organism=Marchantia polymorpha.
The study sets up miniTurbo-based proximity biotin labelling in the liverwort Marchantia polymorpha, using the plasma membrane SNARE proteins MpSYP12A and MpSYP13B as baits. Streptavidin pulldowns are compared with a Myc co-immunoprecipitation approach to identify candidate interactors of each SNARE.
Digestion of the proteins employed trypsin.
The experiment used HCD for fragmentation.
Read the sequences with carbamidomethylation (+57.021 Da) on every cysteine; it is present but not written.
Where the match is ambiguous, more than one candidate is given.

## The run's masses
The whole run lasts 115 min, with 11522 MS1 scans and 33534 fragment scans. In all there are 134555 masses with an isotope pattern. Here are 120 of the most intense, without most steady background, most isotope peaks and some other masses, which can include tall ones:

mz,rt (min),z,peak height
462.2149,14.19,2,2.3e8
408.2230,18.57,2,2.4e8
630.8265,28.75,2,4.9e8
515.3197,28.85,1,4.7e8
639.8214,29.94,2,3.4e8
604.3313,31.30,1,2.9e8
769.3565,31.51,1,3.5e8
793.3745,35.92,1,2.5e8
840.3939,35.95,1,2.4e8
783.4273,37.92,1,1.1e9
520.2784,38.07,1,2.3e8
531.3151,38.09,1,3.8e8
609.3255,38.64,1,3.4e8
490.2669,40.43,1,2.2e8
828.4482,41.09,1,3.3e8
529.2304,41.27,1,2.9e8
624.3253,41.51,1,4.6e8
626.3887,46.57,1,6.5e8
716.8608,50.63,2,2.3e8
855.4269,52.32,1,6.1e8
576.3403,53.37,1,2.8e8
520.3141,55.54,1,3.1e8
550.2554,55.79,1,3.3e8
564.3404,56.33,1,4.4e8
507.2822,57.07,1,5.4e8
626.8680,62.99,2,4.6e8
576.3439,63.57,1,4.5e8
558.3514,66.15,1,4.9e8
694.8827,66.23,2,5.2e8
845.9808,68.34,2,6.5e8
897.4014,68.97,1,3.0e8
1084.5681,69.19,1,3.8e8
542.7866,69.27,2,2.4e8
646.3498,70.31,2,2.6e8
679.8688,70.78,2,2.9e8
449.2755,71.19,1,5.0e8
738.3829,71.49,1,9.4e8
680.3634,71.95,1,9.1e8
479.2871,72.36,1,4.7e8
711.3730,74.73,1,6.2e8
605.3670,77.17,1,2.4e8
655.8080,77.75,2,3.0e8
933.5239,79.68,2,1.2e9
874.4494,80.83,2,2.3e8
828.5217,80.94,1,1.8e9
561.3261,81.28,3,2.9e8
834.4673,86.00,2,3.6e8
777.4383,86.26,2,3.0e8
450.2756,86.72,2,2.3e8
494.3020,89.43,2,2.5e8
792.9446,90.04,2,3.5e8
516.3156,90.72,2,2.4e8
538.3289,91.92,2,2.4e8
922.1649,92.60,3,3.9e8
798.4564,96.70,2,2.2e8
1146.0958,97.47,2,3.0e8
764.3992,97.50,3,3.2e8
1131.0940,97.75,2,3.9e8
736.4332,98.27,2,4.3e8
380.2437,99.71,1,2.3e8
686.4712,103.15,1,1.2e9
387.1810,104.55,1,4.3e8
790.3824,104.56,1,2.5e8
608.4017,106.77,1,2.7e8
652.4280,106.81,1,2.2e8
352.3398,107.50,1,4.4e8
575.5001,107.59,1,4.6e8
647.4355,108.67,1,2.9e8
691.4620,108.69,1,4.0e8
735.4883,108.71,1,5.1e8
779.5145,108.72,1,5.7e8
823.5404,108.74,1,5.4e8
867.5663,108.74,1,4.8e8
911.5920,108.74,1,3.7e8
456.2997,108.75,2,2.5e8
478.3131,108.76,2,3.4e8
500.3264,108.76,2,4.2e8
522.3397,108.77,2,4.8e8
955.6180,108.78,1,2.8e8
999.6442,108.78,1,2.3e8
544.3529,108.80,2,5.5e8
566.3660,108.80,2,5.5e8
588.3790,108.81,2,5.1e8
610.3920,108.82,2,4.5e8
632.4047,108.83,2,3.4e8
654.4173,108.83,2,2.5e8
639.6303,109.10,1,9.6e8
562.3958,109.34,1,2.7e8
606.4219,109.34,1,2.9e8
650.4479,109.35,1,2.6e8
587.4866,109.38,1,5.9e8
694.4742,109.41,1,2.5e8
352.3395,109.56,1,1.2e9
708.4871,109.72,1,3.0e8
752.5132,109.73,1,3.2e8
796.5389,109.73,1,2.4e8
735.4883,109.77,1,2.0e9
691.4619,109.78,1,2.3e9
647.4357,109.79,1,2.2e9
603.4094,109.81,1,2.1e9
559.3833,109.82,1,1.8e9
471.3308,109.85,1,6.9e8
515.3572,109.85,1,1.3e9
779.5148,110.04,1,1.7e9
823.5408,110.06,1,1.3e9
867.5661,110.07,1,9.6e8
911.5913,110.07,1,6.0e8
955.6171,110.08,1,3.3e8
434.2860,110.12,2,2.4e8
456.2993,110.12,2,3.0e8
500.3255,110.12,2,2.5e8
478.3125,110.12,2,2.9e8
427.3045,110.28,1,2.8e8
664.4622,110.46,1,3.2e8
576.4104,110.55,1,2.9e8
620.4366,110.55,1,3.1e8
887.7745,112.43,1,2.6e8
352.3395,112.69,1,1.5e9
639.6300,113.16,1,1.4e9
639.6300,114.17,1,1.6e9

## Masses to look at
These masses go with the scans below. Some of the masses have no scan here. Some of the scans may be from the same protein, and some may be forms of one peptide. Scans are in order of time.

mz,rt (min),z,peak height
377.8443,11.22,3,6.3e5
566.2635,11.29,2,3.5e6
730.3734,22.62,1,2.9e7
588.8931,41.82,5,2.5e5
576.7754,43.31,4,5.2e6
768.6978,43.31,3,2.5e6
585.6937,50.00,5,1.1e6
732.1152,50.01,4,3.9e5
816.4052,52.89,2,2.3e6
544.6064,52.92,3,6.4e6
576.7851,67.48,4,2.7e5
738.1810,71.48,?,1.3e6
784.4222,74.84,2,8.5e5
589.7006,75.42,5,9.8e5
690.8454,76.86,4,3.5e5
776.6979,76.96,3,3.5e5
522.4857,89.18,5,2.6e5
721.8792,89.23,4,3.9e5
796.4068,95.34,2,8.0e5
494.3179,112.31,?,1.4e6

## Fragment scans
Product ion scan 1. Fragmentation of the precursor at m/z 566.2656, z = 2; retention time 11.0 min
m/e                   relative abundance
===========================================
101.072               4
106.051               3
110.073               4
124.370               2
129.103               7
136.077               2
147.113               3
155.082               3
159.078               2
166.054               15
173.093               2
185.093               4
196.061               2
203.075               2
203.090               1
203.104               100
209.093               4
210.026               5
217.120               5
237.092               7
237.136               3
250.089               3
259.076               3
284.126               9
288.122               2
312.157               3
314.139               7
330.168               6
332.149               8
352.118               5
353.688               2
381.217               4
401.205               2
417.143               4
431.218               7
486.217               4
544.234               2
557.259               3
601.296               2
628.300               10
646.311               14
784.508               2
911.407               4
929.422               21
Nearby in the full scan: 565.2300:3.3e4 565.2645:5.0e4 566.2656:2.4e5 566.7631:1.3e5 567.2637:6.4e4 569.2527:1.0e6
Best hit: GHHVGSAPGEPS 0.99
From: RRM domain-containing protein (AXG93_4324s1470, A0A176W012)
Peak identities:
106.051  y1
110.073  imm H
155.082  int. PG
159.078  int. SA
185.093  y2-H2O
203.104  y2
237.136  int. HV
284.126  int. PGE
314.139  b3-H2O
332.149  b3
431.218  b4
486.217  y5
557.259  y6
628.300  b7-H2O
646.311  b7
929.422  b10

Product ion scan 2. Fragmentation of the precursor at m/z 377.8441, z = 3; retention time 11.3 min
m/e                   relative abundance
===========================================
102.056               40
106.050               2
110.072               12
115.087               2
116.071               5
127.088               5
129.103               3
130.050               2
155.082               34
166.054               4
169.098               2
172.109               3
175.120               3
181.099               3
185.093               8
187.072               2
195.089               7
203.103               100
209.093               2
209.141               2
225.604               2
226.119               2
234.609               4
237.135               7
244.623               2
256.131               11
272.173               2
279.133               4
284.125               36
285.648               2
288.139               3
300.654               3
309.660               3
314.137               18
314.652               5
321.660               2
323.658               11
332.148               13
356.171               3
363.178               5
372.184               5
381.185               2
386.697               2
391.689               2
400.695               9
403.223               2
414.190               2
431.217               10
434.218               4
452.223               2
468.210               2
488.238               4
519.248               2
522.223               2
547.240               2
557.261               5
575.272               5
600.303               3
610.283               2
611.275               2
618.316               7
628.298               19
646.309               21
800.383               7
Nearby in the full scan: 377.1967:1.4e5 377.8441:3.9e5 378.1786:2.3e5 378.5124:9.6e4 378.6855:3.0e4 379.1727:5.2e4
Same neutral mass as scan 1, at another charge and at about the same time. Shared peaks include scan 1's b3, b4, b7, y1, y2 and y6.
Best hit: GHHVGSAPGEPS 0.99
From: RRM domain-containing protein (AXG93_4324s1470, A0A176W012)
Peak identities:
102.056  imm E
106.050  y1
110.072  imm H
127.088  int. PG-CO
155.082  int. PG
169.098  int. AP
185.093  y2-H2O
187.072  int. GE
195.089  b2
203.103  y2
209.141  int. HV-CO
226.119  int. APG
237.135  int. HV
244.623  b5^2
256.131  int. SAP
279.133  b6-H2O^2
284.125  int. PGE
288.139  b6^2
314.137  b3-H2O
314.652  b7-H2O^2
323.658  b7^2
332.148  b3
363.178  b8-H2O^2
372.184  b8^2
391.689  b9-H2O^2
400.695  b9^2
403.223  a4
431.217  b4
468.210  y5-H2O
488.238  b5
557.261  y6
575.272  b6
618.316  a7
628.298  b7-H2O
646.309  b7
800.383  b9

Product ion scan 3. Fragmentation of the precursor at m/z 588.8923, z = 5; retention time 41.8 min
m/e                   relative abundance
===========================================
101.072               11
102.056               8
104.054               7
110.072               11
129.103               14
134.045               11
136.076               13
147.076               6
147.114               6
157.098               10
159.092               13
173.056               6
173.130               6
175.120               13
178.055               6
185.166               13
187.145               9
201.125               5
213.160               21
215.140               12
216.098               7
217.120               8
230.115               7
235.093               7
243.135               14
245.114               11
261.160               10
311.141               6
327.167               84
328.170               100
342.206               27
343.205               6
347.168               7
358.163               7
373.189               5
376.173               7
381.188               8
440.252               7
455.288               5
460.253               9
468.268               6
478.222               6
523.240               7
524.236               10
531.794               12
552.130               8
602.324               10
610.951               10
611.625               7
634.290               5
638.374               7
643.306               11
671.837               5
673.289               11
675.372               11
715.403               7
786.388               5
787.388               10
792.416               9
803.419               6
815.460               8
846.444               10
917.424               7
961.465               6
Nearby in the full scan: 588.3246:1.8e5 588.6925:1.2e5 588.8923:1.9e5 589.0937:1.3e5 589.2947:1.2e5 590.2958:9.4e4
Best hit: VGTIGSHVGQSNQTEAGHSLGHM[+15.9949]GIGVHR with an M+1 precursor 0.60
From: RRM domain-containing protein (AXG93_4324s1470, A0A176W012), if the peptide is right
Peak identities:
101.072  imm Q
102.056  imm E
104.054  imm M
110.072  imm H
129.103  a2
157.098  b2
175.120  y1
327.167  y9^3
381.188  int. GSHV
468.268  y4
638.374  y6
787.388  y15^2

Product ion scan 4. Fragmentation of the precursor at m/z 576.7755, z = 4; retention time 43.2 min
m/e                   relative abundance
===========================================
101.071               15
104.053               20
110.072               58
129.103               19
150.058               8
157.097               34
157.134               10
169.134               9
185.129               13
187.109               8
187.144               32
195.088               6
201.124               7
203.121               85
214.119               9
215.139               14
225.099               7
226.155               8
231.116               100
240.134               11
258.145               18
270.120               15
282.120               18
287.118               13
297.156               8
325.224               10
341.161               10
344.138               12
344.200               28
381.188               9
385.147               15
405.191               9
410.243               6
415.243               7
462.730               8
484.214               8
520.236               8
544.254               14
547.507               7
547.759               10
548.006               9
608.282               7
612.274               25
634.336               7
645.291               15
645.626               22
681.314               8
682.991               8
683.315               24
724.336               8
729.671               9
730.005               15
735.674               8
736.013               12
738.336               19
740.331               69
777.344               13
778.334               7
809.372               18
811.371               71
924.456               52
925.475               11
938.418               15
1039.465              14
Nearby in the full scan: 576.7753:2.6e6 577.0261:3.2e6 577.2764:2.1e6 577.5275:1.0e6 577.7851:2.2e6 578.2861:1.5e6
Best hit: VGTIGSHVGQSNQTEAGHSLGHM 0.99
From: RRM domain-containing protein (AXG93_4324s1470, A0A176W012)
Peak identities:
101.071  imm Q
104.053  imm M
110.072  imm H
129.103  a2
150.058  y1
157.097  b2
240.134  b3-H2O
258.145  b3
282.120  int. GSH
287.118  y2
341.161  y6^2
344.138  y3
381.188  int. GSHV
405.191  y8^2
410.243  b5-H2O
520.236  y10^2
544.254  y5
634.336  b7-H2O
645.291  y19^3
645.626  y19^3 M+1
681.314  y6
682.991  y20^3
735.674  y22^3
736.013  y22^3 M+1
738.336  y7
777.344  y15^2
809.372  y8
938.418  y9
1039.465  y10

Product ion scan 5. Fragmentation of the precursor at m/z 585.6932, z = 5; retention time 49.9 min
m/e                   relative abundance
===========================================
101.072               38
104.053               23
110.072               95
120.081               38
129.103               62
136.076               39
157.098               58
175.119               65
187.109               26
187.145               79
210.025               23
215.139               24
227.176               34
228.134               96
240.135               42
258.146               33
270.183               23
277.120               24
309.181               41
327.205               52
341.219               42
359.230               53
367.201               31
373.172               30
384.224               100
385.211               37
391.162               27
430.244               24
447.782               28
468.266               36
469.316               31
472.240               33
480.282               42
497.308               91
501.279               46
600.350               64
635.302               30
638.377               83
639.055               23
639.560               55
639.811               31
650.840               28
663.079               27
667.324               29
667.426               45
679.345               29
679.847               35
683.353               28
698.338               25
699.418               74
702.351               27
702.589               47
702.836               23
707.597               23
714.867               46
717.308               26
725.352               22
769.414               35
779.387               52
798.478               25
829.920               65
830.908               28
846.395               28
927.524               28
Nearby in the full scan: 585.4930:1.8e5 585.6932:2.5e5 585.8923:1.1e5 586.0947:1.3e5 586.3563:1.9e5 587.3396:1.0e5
Best hit: VGTIGSHVGQSNQTEAGHSLGHMGIGVHR with an M+1 precursor 0.85
From: RRM domain-containing protein (AXG93_4324s1470, A0A176W012)
Peak identities:
101.072  imm Q
104.053  imm M
110.072  imm H
129.103  a2
157.098  b2
175.119  y1
228.134  int. GIG
240.135  b3-H2O
258.146  b3
270.183  int. IGV
327.205  int. GIGV
367.201  b8-H2O^2
385.211  y7^2
468.266  y4
638.377  y6
650.840  y12^2
679.345  y13^2
679.847  y13^2 M+1
714.867  y14^2
769.414  y7
779.387  y15^2
829.920  y16^2

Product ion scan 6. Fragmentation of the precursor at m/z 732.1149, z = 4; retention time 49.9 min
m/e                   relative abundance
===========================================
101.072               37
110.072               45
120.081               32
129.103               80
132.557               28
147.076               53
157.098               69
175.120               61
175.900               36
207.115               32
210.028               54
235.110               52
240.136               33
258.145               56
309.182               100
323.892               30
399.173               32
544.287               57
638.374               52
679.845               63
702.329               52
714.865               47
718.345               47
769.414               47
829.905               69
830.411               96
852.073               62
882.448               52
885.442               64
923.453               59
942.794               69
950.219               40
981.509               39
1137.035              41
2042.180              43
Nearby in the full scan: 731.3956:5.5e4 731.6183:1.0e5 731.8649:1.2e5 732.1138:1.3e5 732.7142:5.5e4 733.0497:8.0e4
Best hit: VGTIGSHVGQSNQTEAGHSLGHMGIGVHR with an M+2 precursor 0.80; VGTIGSHVGQSN[+0.9840]QTEAGHSLGHMGIGVHR with an M+1 precursor 0.05
Deamidation and a 13C precursor both add about 1 Da.
From: RRM domain-containing protein (AXG93_4324s1470, A0A176W012)
Peak identities (first sequence):
101.072  imm Q
110.072  imm H
129.103  a2
157.098  b2
175.120  y1
240.136  b3-H2O
258.145  b3
638.374  y6
714.865  y14^2
769.414  y7
829.905  y16^2
830.411  y16^2 M+1
885.442  y17-NH3^2

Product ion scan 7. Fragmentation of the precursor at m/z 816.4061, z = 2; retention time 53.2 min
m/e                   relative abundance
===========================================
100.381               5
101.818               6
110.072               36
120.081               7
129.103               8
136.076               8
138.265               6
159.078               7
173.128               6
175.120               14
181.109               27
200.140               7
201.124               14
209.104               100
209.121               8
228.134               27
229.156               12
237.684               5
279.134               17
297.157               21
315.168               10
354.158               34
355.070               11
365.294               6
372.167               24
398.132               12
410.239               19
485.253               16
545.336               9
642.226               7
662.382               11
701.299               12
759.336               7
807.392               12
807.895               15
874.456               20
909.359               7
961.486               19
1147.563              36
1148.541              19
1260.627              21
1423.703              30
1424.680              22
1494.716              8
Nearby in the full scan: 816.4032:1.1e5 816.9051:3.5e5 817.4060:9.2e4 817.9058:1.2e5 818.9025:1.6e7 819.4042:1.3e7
Best hit: HAYLGESPDSSSIIR 0.99
From: RRM domain-containing protein (AXG93_4324s1470, A0A176W012)
Peak identities:
110.072  imm H
136.076  imm Y
173.128  int. SI-CO
175.120  y1
181.109  a2
201.124  int. SI
209.104  b2
354.158  b3-H2O
372.167  b3
485.253  b4
662.382  y6
807.392  parent-H2O^2
807.895  parent-NH3^2
874.456  y8
961.486  y9
1147.563  y11
1260.627  y12
1423.703  y13
1494.716  y14

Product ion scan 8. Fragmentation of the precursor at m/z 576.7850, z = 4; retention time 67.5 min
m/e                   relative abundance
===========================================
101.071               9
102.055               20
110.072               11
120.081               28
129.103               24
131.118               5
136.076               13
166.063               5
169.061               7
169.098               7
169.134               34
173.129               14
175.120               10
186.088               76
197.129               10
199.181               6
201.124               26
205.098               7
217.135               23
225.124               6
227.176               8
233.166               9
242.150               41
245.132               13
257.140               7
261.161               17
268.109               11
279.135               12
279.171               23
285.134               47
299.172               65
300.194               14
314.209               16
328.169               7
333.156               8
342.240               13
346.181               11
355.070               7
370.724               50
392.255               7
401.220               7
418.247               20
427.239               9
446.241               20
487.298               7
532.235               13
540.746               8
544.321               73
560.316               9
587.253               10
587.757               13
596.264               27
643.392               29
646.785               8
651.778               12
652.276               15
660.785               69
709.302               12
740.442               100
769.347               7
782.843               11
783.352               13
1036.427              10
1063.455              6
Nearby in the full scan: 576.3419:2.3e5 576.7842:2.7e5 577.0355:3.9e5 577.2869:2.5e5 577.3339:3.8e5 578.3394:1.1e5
Best hit: FHSEGPHVGDQEPFPVGVNVR 0.99
From: RRM domain-containing protein (AXG93_4324s1470, A0A176W012)
Peak identities:
101.071  imm Q
102.055  imm E
110.072  imm H
120.081  imm F
169.134  int. PV-CO
175.120  y1
197.129  int. PV
257.140  a2
285.134  b2
370.724  y7^2
401.220  int. FPVG
487.298  y4
532.235  b10^2
544.321  y5
587.253  b11-H2O^2
587.757  b11-NH3^2
596.264  b11^2
643.392  y6
651.778  b12-H2O^2
652.276  b12-NH3^2
660.785  b12^2
709.302  b13^2
740.442  y7
782.843  b14^2
783.352  b14^2 M+1
1063.455  b10

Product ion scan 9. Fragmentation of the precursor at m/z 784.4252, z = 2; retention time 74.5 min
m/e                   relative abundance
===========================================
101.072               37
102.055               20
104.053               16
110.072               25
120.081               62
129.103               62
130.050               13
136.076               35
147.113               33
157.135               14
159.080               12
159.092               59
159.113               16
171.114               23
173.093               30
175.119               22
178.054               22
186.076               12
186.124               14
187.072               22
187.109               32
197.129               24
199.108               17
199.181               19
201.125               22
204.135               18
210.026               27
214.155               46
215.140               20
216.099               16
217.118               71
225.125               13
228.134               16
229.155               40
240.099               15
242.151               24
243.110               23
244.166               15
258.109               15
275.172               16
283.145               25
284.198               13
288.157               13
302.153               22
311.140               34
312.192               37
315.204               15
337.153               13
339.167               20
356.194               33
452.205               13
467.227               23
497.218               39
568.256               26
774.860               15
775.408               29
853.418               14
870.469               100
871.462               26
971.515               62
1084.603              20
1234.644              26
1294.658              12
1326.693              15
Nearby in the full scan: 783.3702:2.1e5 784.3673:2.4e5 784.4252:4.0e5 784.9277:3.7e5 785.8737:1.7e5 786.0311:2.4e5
Best hit: QINQLTPDIEQLR 0.99
From: Structural maintenance of chromosomes protein (Mp_1g29090, A0AAF6AVF5)
Peak identities:
101.072  a1
102.055  imm E
175.119  y1
214.155  a2
225.125  b2-NH3
242.151  b2
312.192  int. LTP
339.167  b3-NH3
356.194  b3
467.227  b4-NH3
870.469  y7
971.515  y8
1084.603  y9
1326.693  y11

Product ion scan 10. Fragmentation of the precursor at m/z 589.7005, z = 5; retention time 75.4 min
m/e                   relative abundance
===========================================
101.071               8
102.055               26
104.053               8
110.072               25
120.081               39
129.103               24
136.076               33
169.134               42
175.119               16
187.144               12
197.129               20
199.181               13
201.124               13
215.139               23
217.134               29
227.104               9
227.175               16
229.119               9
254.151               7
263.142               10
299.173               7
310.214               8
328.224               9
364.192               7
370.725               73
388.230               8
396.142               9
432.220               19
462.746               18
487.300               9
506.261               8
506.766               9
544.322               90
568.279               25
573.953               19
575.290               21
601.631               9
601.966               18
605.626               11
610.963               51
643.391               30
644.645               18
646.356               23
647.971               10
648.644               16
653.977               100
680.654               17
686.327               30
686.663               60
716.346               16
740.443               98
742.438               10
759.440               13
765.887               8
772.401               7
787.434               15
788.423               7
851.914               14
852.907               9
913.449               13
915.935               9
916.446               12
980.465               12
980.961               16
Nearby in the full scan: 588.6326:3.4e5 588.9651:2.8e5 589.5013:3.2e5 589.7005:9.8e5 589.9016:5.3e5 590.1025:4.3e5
Best hit: CRPILFHSEGPHVGDQEPFPVGVNVR with an M+1 precursor 0.99
From: RRM domain-containing protein (AXG93_4324s1470, A0A176W012)
Peak identities:
101.071  imm Q
102.055  imm E
110.072  imm H
120.081  imm F
169.134  int. PV-CO
175.119  y1
197.129  int. PV
199.181  int. IL-CO
227.104  int. EP
227.175  int. IL
254.151  int. PVG
370.725  y7^2
388.230  y3
432.220  b11^3
462.746  b7^2
487.300  y4
506.261  b8^2
506.766  b8^2 M+1
544.322  y5
568.279  b15^3
601.966  y17^3
610.963  b16^3
643.391  y6
653.977  b17^3
686.327  b18^3
686.663  b18^3 M+1
716.346  b12^2
740.443  y7
759.440  a6
765.887  b13^2
787.434  b6
851.914  b15^2
915.935  b16^2
980.465  b17^2
980.961  b17^2 M+1

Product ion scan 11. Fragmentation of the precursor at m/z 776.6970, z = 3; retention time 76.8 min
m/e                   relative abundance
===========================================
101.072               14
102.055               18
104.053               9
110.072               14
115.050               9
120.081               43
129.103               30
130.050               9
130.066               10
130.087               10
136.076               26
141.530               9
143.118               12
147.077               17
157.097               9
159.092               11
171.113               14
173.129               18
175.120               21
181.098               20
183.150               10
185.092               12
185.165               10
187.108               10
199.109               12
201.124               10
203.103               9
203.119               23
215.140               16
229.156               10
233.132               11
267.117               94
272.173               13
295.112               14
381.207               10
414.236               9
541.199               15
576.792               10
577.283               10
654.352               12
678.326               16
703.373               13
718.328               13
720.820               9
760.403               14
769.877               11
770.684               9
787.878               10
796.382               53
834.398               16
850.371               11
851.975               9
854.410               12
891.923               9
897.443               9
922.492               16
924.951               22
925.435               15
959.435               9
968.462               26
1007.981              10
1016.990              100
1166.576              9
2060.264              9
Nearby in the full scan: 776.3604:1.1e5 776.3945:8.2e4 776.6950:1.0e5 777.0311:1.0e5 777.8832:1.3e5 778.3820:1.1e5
Best hit: M[+15.9949]FPSGSLPGSVSASMDGLSDRGR with an M+1 precursor 0.90
From: RRM domain-containing protein (AXG93_4324s1470, A0A176W012)
Peak identities:
104.053  imm M
120.081  imm F
143.118  int. GL-CO
157.097  int. PS-CO
171.113  int. GL
173.129  int. SL-CO
175.120  y1
185.092  int. PS
187.108  int. SV
201.124  int. SL
267.117  a2
295.112  b2
678.326  y21^3
703.373  y6
718.328  b7-H2O
760.403  y7
770.684  parent-NH3^3
787.878  y16-NH3^2
796.382  y16^2
924.951  y19^2
959.435  b10-H2O
968.462  y20^2
1007.981  y21-H2O^2
1016.990  y21^2

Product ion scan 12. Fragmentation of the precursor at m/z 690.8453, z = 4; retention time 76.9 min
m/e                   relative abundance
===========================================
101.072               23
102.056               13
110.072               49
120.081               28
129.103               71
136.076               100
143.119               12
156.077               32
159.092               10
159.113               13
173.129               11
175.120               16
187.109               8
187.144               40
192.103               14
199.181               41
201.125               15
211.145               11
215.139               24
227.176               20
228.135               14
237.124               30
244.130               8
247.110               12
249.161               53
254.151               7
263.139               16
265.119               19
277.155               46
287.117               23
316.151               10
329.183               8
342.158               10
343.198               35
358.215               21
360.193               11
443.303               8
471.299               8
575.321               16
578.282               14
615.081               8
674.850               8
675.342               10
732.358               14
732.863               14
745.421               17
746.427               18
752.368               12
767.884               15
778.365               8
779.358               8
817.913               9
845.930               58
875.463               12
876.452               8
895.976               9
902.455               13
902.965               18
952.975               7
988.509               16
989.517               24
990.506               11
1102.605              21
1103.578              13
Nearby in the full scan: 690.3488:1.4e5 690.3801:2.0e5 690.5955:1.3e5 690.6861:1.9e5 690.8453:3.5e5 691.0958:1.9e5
Best hit: IYKDFSESVGVANIREYEENQLR with an M+1 precursor 0.80
From: Structural maintenance of chromosomes protein (Mp_1g29090, A0AAF6AVF5), if the peptide is right
Peak identities:
101.072  imm Q
102.056  imm E
120.081  imm F
136.076  imm Y
175.120  y1
228.135  int. GVA
244.130  int. SVG
249.161  a2
277.155  b2
316.151  int. ESV
343.198  int. SVGV
675.342  y10^2
732.358  y11^2
732.863  y11^2 M+1
767.884  y12^2
845.930  y14^2

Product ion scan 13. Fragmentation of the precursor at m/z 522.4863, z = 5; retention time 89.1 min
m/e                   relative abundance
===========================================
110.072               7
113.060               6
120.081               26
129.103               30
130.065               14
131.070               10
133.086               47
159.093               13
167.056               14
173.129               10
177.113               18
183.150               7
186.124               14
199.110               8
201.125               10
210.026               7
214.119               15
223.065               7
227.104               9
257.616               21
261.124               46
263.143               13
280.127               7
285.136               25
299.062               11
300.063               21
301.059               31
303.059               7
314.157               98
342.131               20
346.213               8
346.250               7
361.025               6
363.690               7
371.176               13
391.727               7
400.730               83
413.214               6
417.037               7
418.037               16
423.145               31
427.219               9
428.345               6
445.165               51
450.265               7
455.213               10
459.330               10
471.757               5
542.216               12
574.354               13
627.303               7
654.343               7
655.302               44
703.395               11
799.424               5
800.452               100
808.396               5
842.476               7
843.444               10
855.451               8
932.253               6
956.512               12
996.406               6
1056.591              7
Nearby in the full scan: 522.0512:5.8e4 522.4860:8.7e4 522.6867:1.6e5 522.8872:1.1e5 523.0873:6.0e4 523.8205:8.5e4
Best hit: FHCPIVNVDKLWSLVPEDIKAK 0.90
From: phosphoserine transaminase (AXG93_4368s2020, A0A176VZU4)
Peak identities:
110.072  imm H
120.081  imm F
129.103  y1-H2O
159.093  imm W
201.125  y2-NH3
285.136  b2
342.131  int. PED
346.250  y3
371.176  int. CPI
391.727  y7-H2O^2
400.730  y7^2
445.165  b3
450.265  y8^2
455.213  int. PEDI
459.330  y4
542.216  b4
574.354  y5
654.343  int. PEDIKA
655.302  b5
703.395  y6
800.452  y7
855.451  b14^2

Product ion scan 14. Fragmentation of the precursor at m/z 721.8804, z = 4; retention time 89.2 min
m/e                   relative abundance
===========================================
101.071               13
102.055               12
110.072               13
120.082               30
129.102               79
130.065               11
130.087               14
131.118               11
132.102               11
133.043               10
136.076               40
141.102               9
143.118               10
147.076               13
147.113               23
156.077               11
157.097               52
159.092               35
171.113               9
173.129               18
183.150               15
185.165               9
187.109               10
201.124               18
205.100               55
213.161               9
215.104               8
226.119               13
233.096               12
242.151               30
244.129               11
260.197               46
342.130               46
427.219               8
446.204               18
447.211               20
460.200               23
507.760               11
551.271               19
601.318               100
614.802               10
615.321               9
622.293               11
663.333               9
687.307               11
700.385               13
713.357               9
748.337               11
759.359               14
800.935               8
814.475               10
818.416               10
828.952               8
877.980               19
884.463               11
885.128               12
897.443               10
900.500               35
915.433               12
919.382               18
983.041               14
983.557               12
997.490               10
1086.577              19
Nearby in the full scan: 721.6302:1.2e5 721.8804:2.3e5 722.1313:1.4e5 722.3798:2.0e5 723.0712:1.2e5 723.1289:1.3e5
Best hit: TMNKFHCPIVNVDKLWSLVPEDIK with an M+1 precursor 0.99
From: phosphoserine transaminase (AXG93_4368s2020, A0A176VZU4)
Peak identities:
102.055  imm E
110.072  imm H
120.082  imm F
129.102  y1-H2O
130.087  y1-NH3
133.043  imm C(cam)
147.113  y1
159.092  imm W
173.129  int. SL-CO
185.165  int. IV-CO
201.124  int. SL
205.100  a2
213.161  int. IV
233.096  b2
244.129  int. DK
260.197  y2
342.130  int. PED
460.200  b7^2
601.318  y5
614.802  b10^2
622.293  b5
700.385  y6
759.359  b6
877.980  y15^2
884.463  y22^3
900.500  y8
919.382  b7
983.041  y17^2
1086.577  y9

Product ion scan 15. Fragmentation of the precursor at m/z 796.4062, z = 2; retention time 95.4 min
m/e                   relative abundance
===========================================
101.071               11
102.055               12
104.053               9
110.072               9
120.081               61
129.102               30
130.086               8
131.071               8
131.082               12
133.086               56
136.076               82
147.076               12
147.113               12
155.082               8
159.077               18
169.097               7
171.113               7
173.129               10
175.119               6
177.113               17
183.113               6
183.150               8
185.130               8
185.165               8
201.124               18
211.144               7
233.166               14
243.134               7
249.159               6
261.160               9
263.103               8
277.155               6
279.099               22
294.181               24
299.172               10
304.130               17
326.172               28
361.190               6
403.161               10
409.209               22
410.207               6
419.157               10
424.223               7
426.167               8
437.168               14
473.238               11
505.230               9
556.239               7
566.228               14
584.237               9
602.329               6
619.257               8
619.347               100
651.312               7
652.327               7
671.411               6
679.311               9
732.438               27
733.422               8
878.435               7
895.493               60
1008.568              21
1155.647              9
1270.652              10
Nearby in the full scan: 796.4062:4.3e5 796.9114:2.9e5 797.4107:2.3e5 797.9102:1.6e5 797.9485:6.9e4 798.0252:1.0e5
Best hit: GTYDFIYLPIDFK 0.99
From: RRM domain-containing protein (AXG93_4324s1470, A0A176W012)
Peak identities:
120.081  imm F
129.102  y1-H2O
130.086  y1-NH3
131.082  a2
136.076  imm Y
147.113  y1
159.077  b2
183.150  int. LP-CO
211.144  int. LP
233.166  int. FI-CO
261.160  int. FI
263.103  int. DF
277.155  y2-NH3
279.099  int. YD
294.181  y2
304.130  b3-H2O
326.172  int. PID
409.209  y3
419.157  b4-H2O
424.223  int. FIY
426.167  int. YDF
437.168  b4
473.238  int. PIDF
556.239  a5
566.228  b5-H2O
584.237  b5
619.347  y5
679.311  b6-H2O
732.438  y6
895.493  y7
1008.568  y8
1155.647  y9

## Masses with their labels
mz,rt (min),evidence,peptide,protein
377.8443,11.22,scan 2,GHHVGSAPGEPS,RRM domain-containing protein (A0A176W012)
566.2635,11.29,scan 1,GHHVGSAPGEPS,RRM domain-containing protein (A0A176W012)
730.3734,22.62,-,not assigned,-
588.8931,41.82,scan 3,VGTIGSHVGQSNQTEAGHSLGHM[+15.9949]GIGVHR with an M+1 precursor (uncertain),"RRM domain-containing protein (A0A176W012), if the peptide is right"
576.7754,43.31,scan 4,VGTIGSHVGQSNQTEAGHSLGHM,RRM domain-containing protein (A0A176W012)
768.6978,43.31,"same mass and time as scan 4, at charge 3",VGTIGSHVGQSNQTEAGHSLGHM,RRM domain-containing protein (A0A176W012)
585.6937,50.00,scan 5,VGTIGSHVGQSNQTEAGHSLGHMGIGVHR with an M+1 precursor,RRM domain-containing protein (A0A176W012)
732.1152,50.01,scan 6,VGTIGSHVGQSNQTEAGHSLGHMGIGVHR with an M+2 precursor (uncertain),RRM domain-containing protein (A0A176W012)
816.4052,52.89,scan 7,HAYLGESPDSSSIIR,RRM domain-containing protein (A0A176W012)
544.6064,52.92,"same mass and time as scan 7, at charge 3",HAYLGESPDSSSIIR,RRM domain-containing protein (A0A176W012)
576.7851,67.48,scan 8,FHSEGPHVGDQEPFPVGVNVR,RRM domain-containing protein (A0A176W012)
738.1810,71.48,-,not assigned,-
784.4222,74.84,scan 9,QINQLTPDIEQLR,Structural maintenance of chromosomes protein (A0AAF6AVF5)
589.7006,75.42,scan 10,CRPILFHSEGPHVGDQEPFPVGVNVR with an M+1 precursor,RRM domain-containing protein (A0A176W012)
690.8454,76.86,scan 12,IYKDFSESVGVANIREYEENQLR with an M+1 precursor (uncertain),"Structural maintenance of chromosomes protein (A0AAF6AVF5), if the peptide is right"
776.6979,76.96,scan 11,M[+15.9949]FPSGSLPGSVSASMDGLSDRGR with an M+1 precursor,RRM domain-containing protein (A0A176W012)
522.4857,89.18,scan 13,FHCPIVNVDKLWSLVPEDIKAK,phosphoserine transaminase (A0A176VZU4)
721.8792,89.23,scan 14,TMNKFHCPIVNVDKLWSLVPEDIK with an M+1 precursor,phosphoserine transaminase (A0A176VZU4)
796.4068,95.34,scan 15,GTYDFIYLPIDFK,RRM domain-containing protein (A0A176W012)
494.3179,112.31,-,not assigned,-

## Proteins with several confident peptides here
- Scans 1, 2, 4, 5, 6, 7, 8, 10, 11 and 15: 8 peptides of RRM domain-containing protein (AXG93_4324s1470, A0A176W012). These scans cover residues 547-575, 705-716, 722-736, 790-812, 870-882 and 950-975 of its 1025 residues. Scan 3 may belong here too.
- Scans 13 and 14: 2 peptides of phosphoserine transaminase (AXG93_4368s2020, A0A176VZU4). These scans cover residues 64-89 of its 692 residues.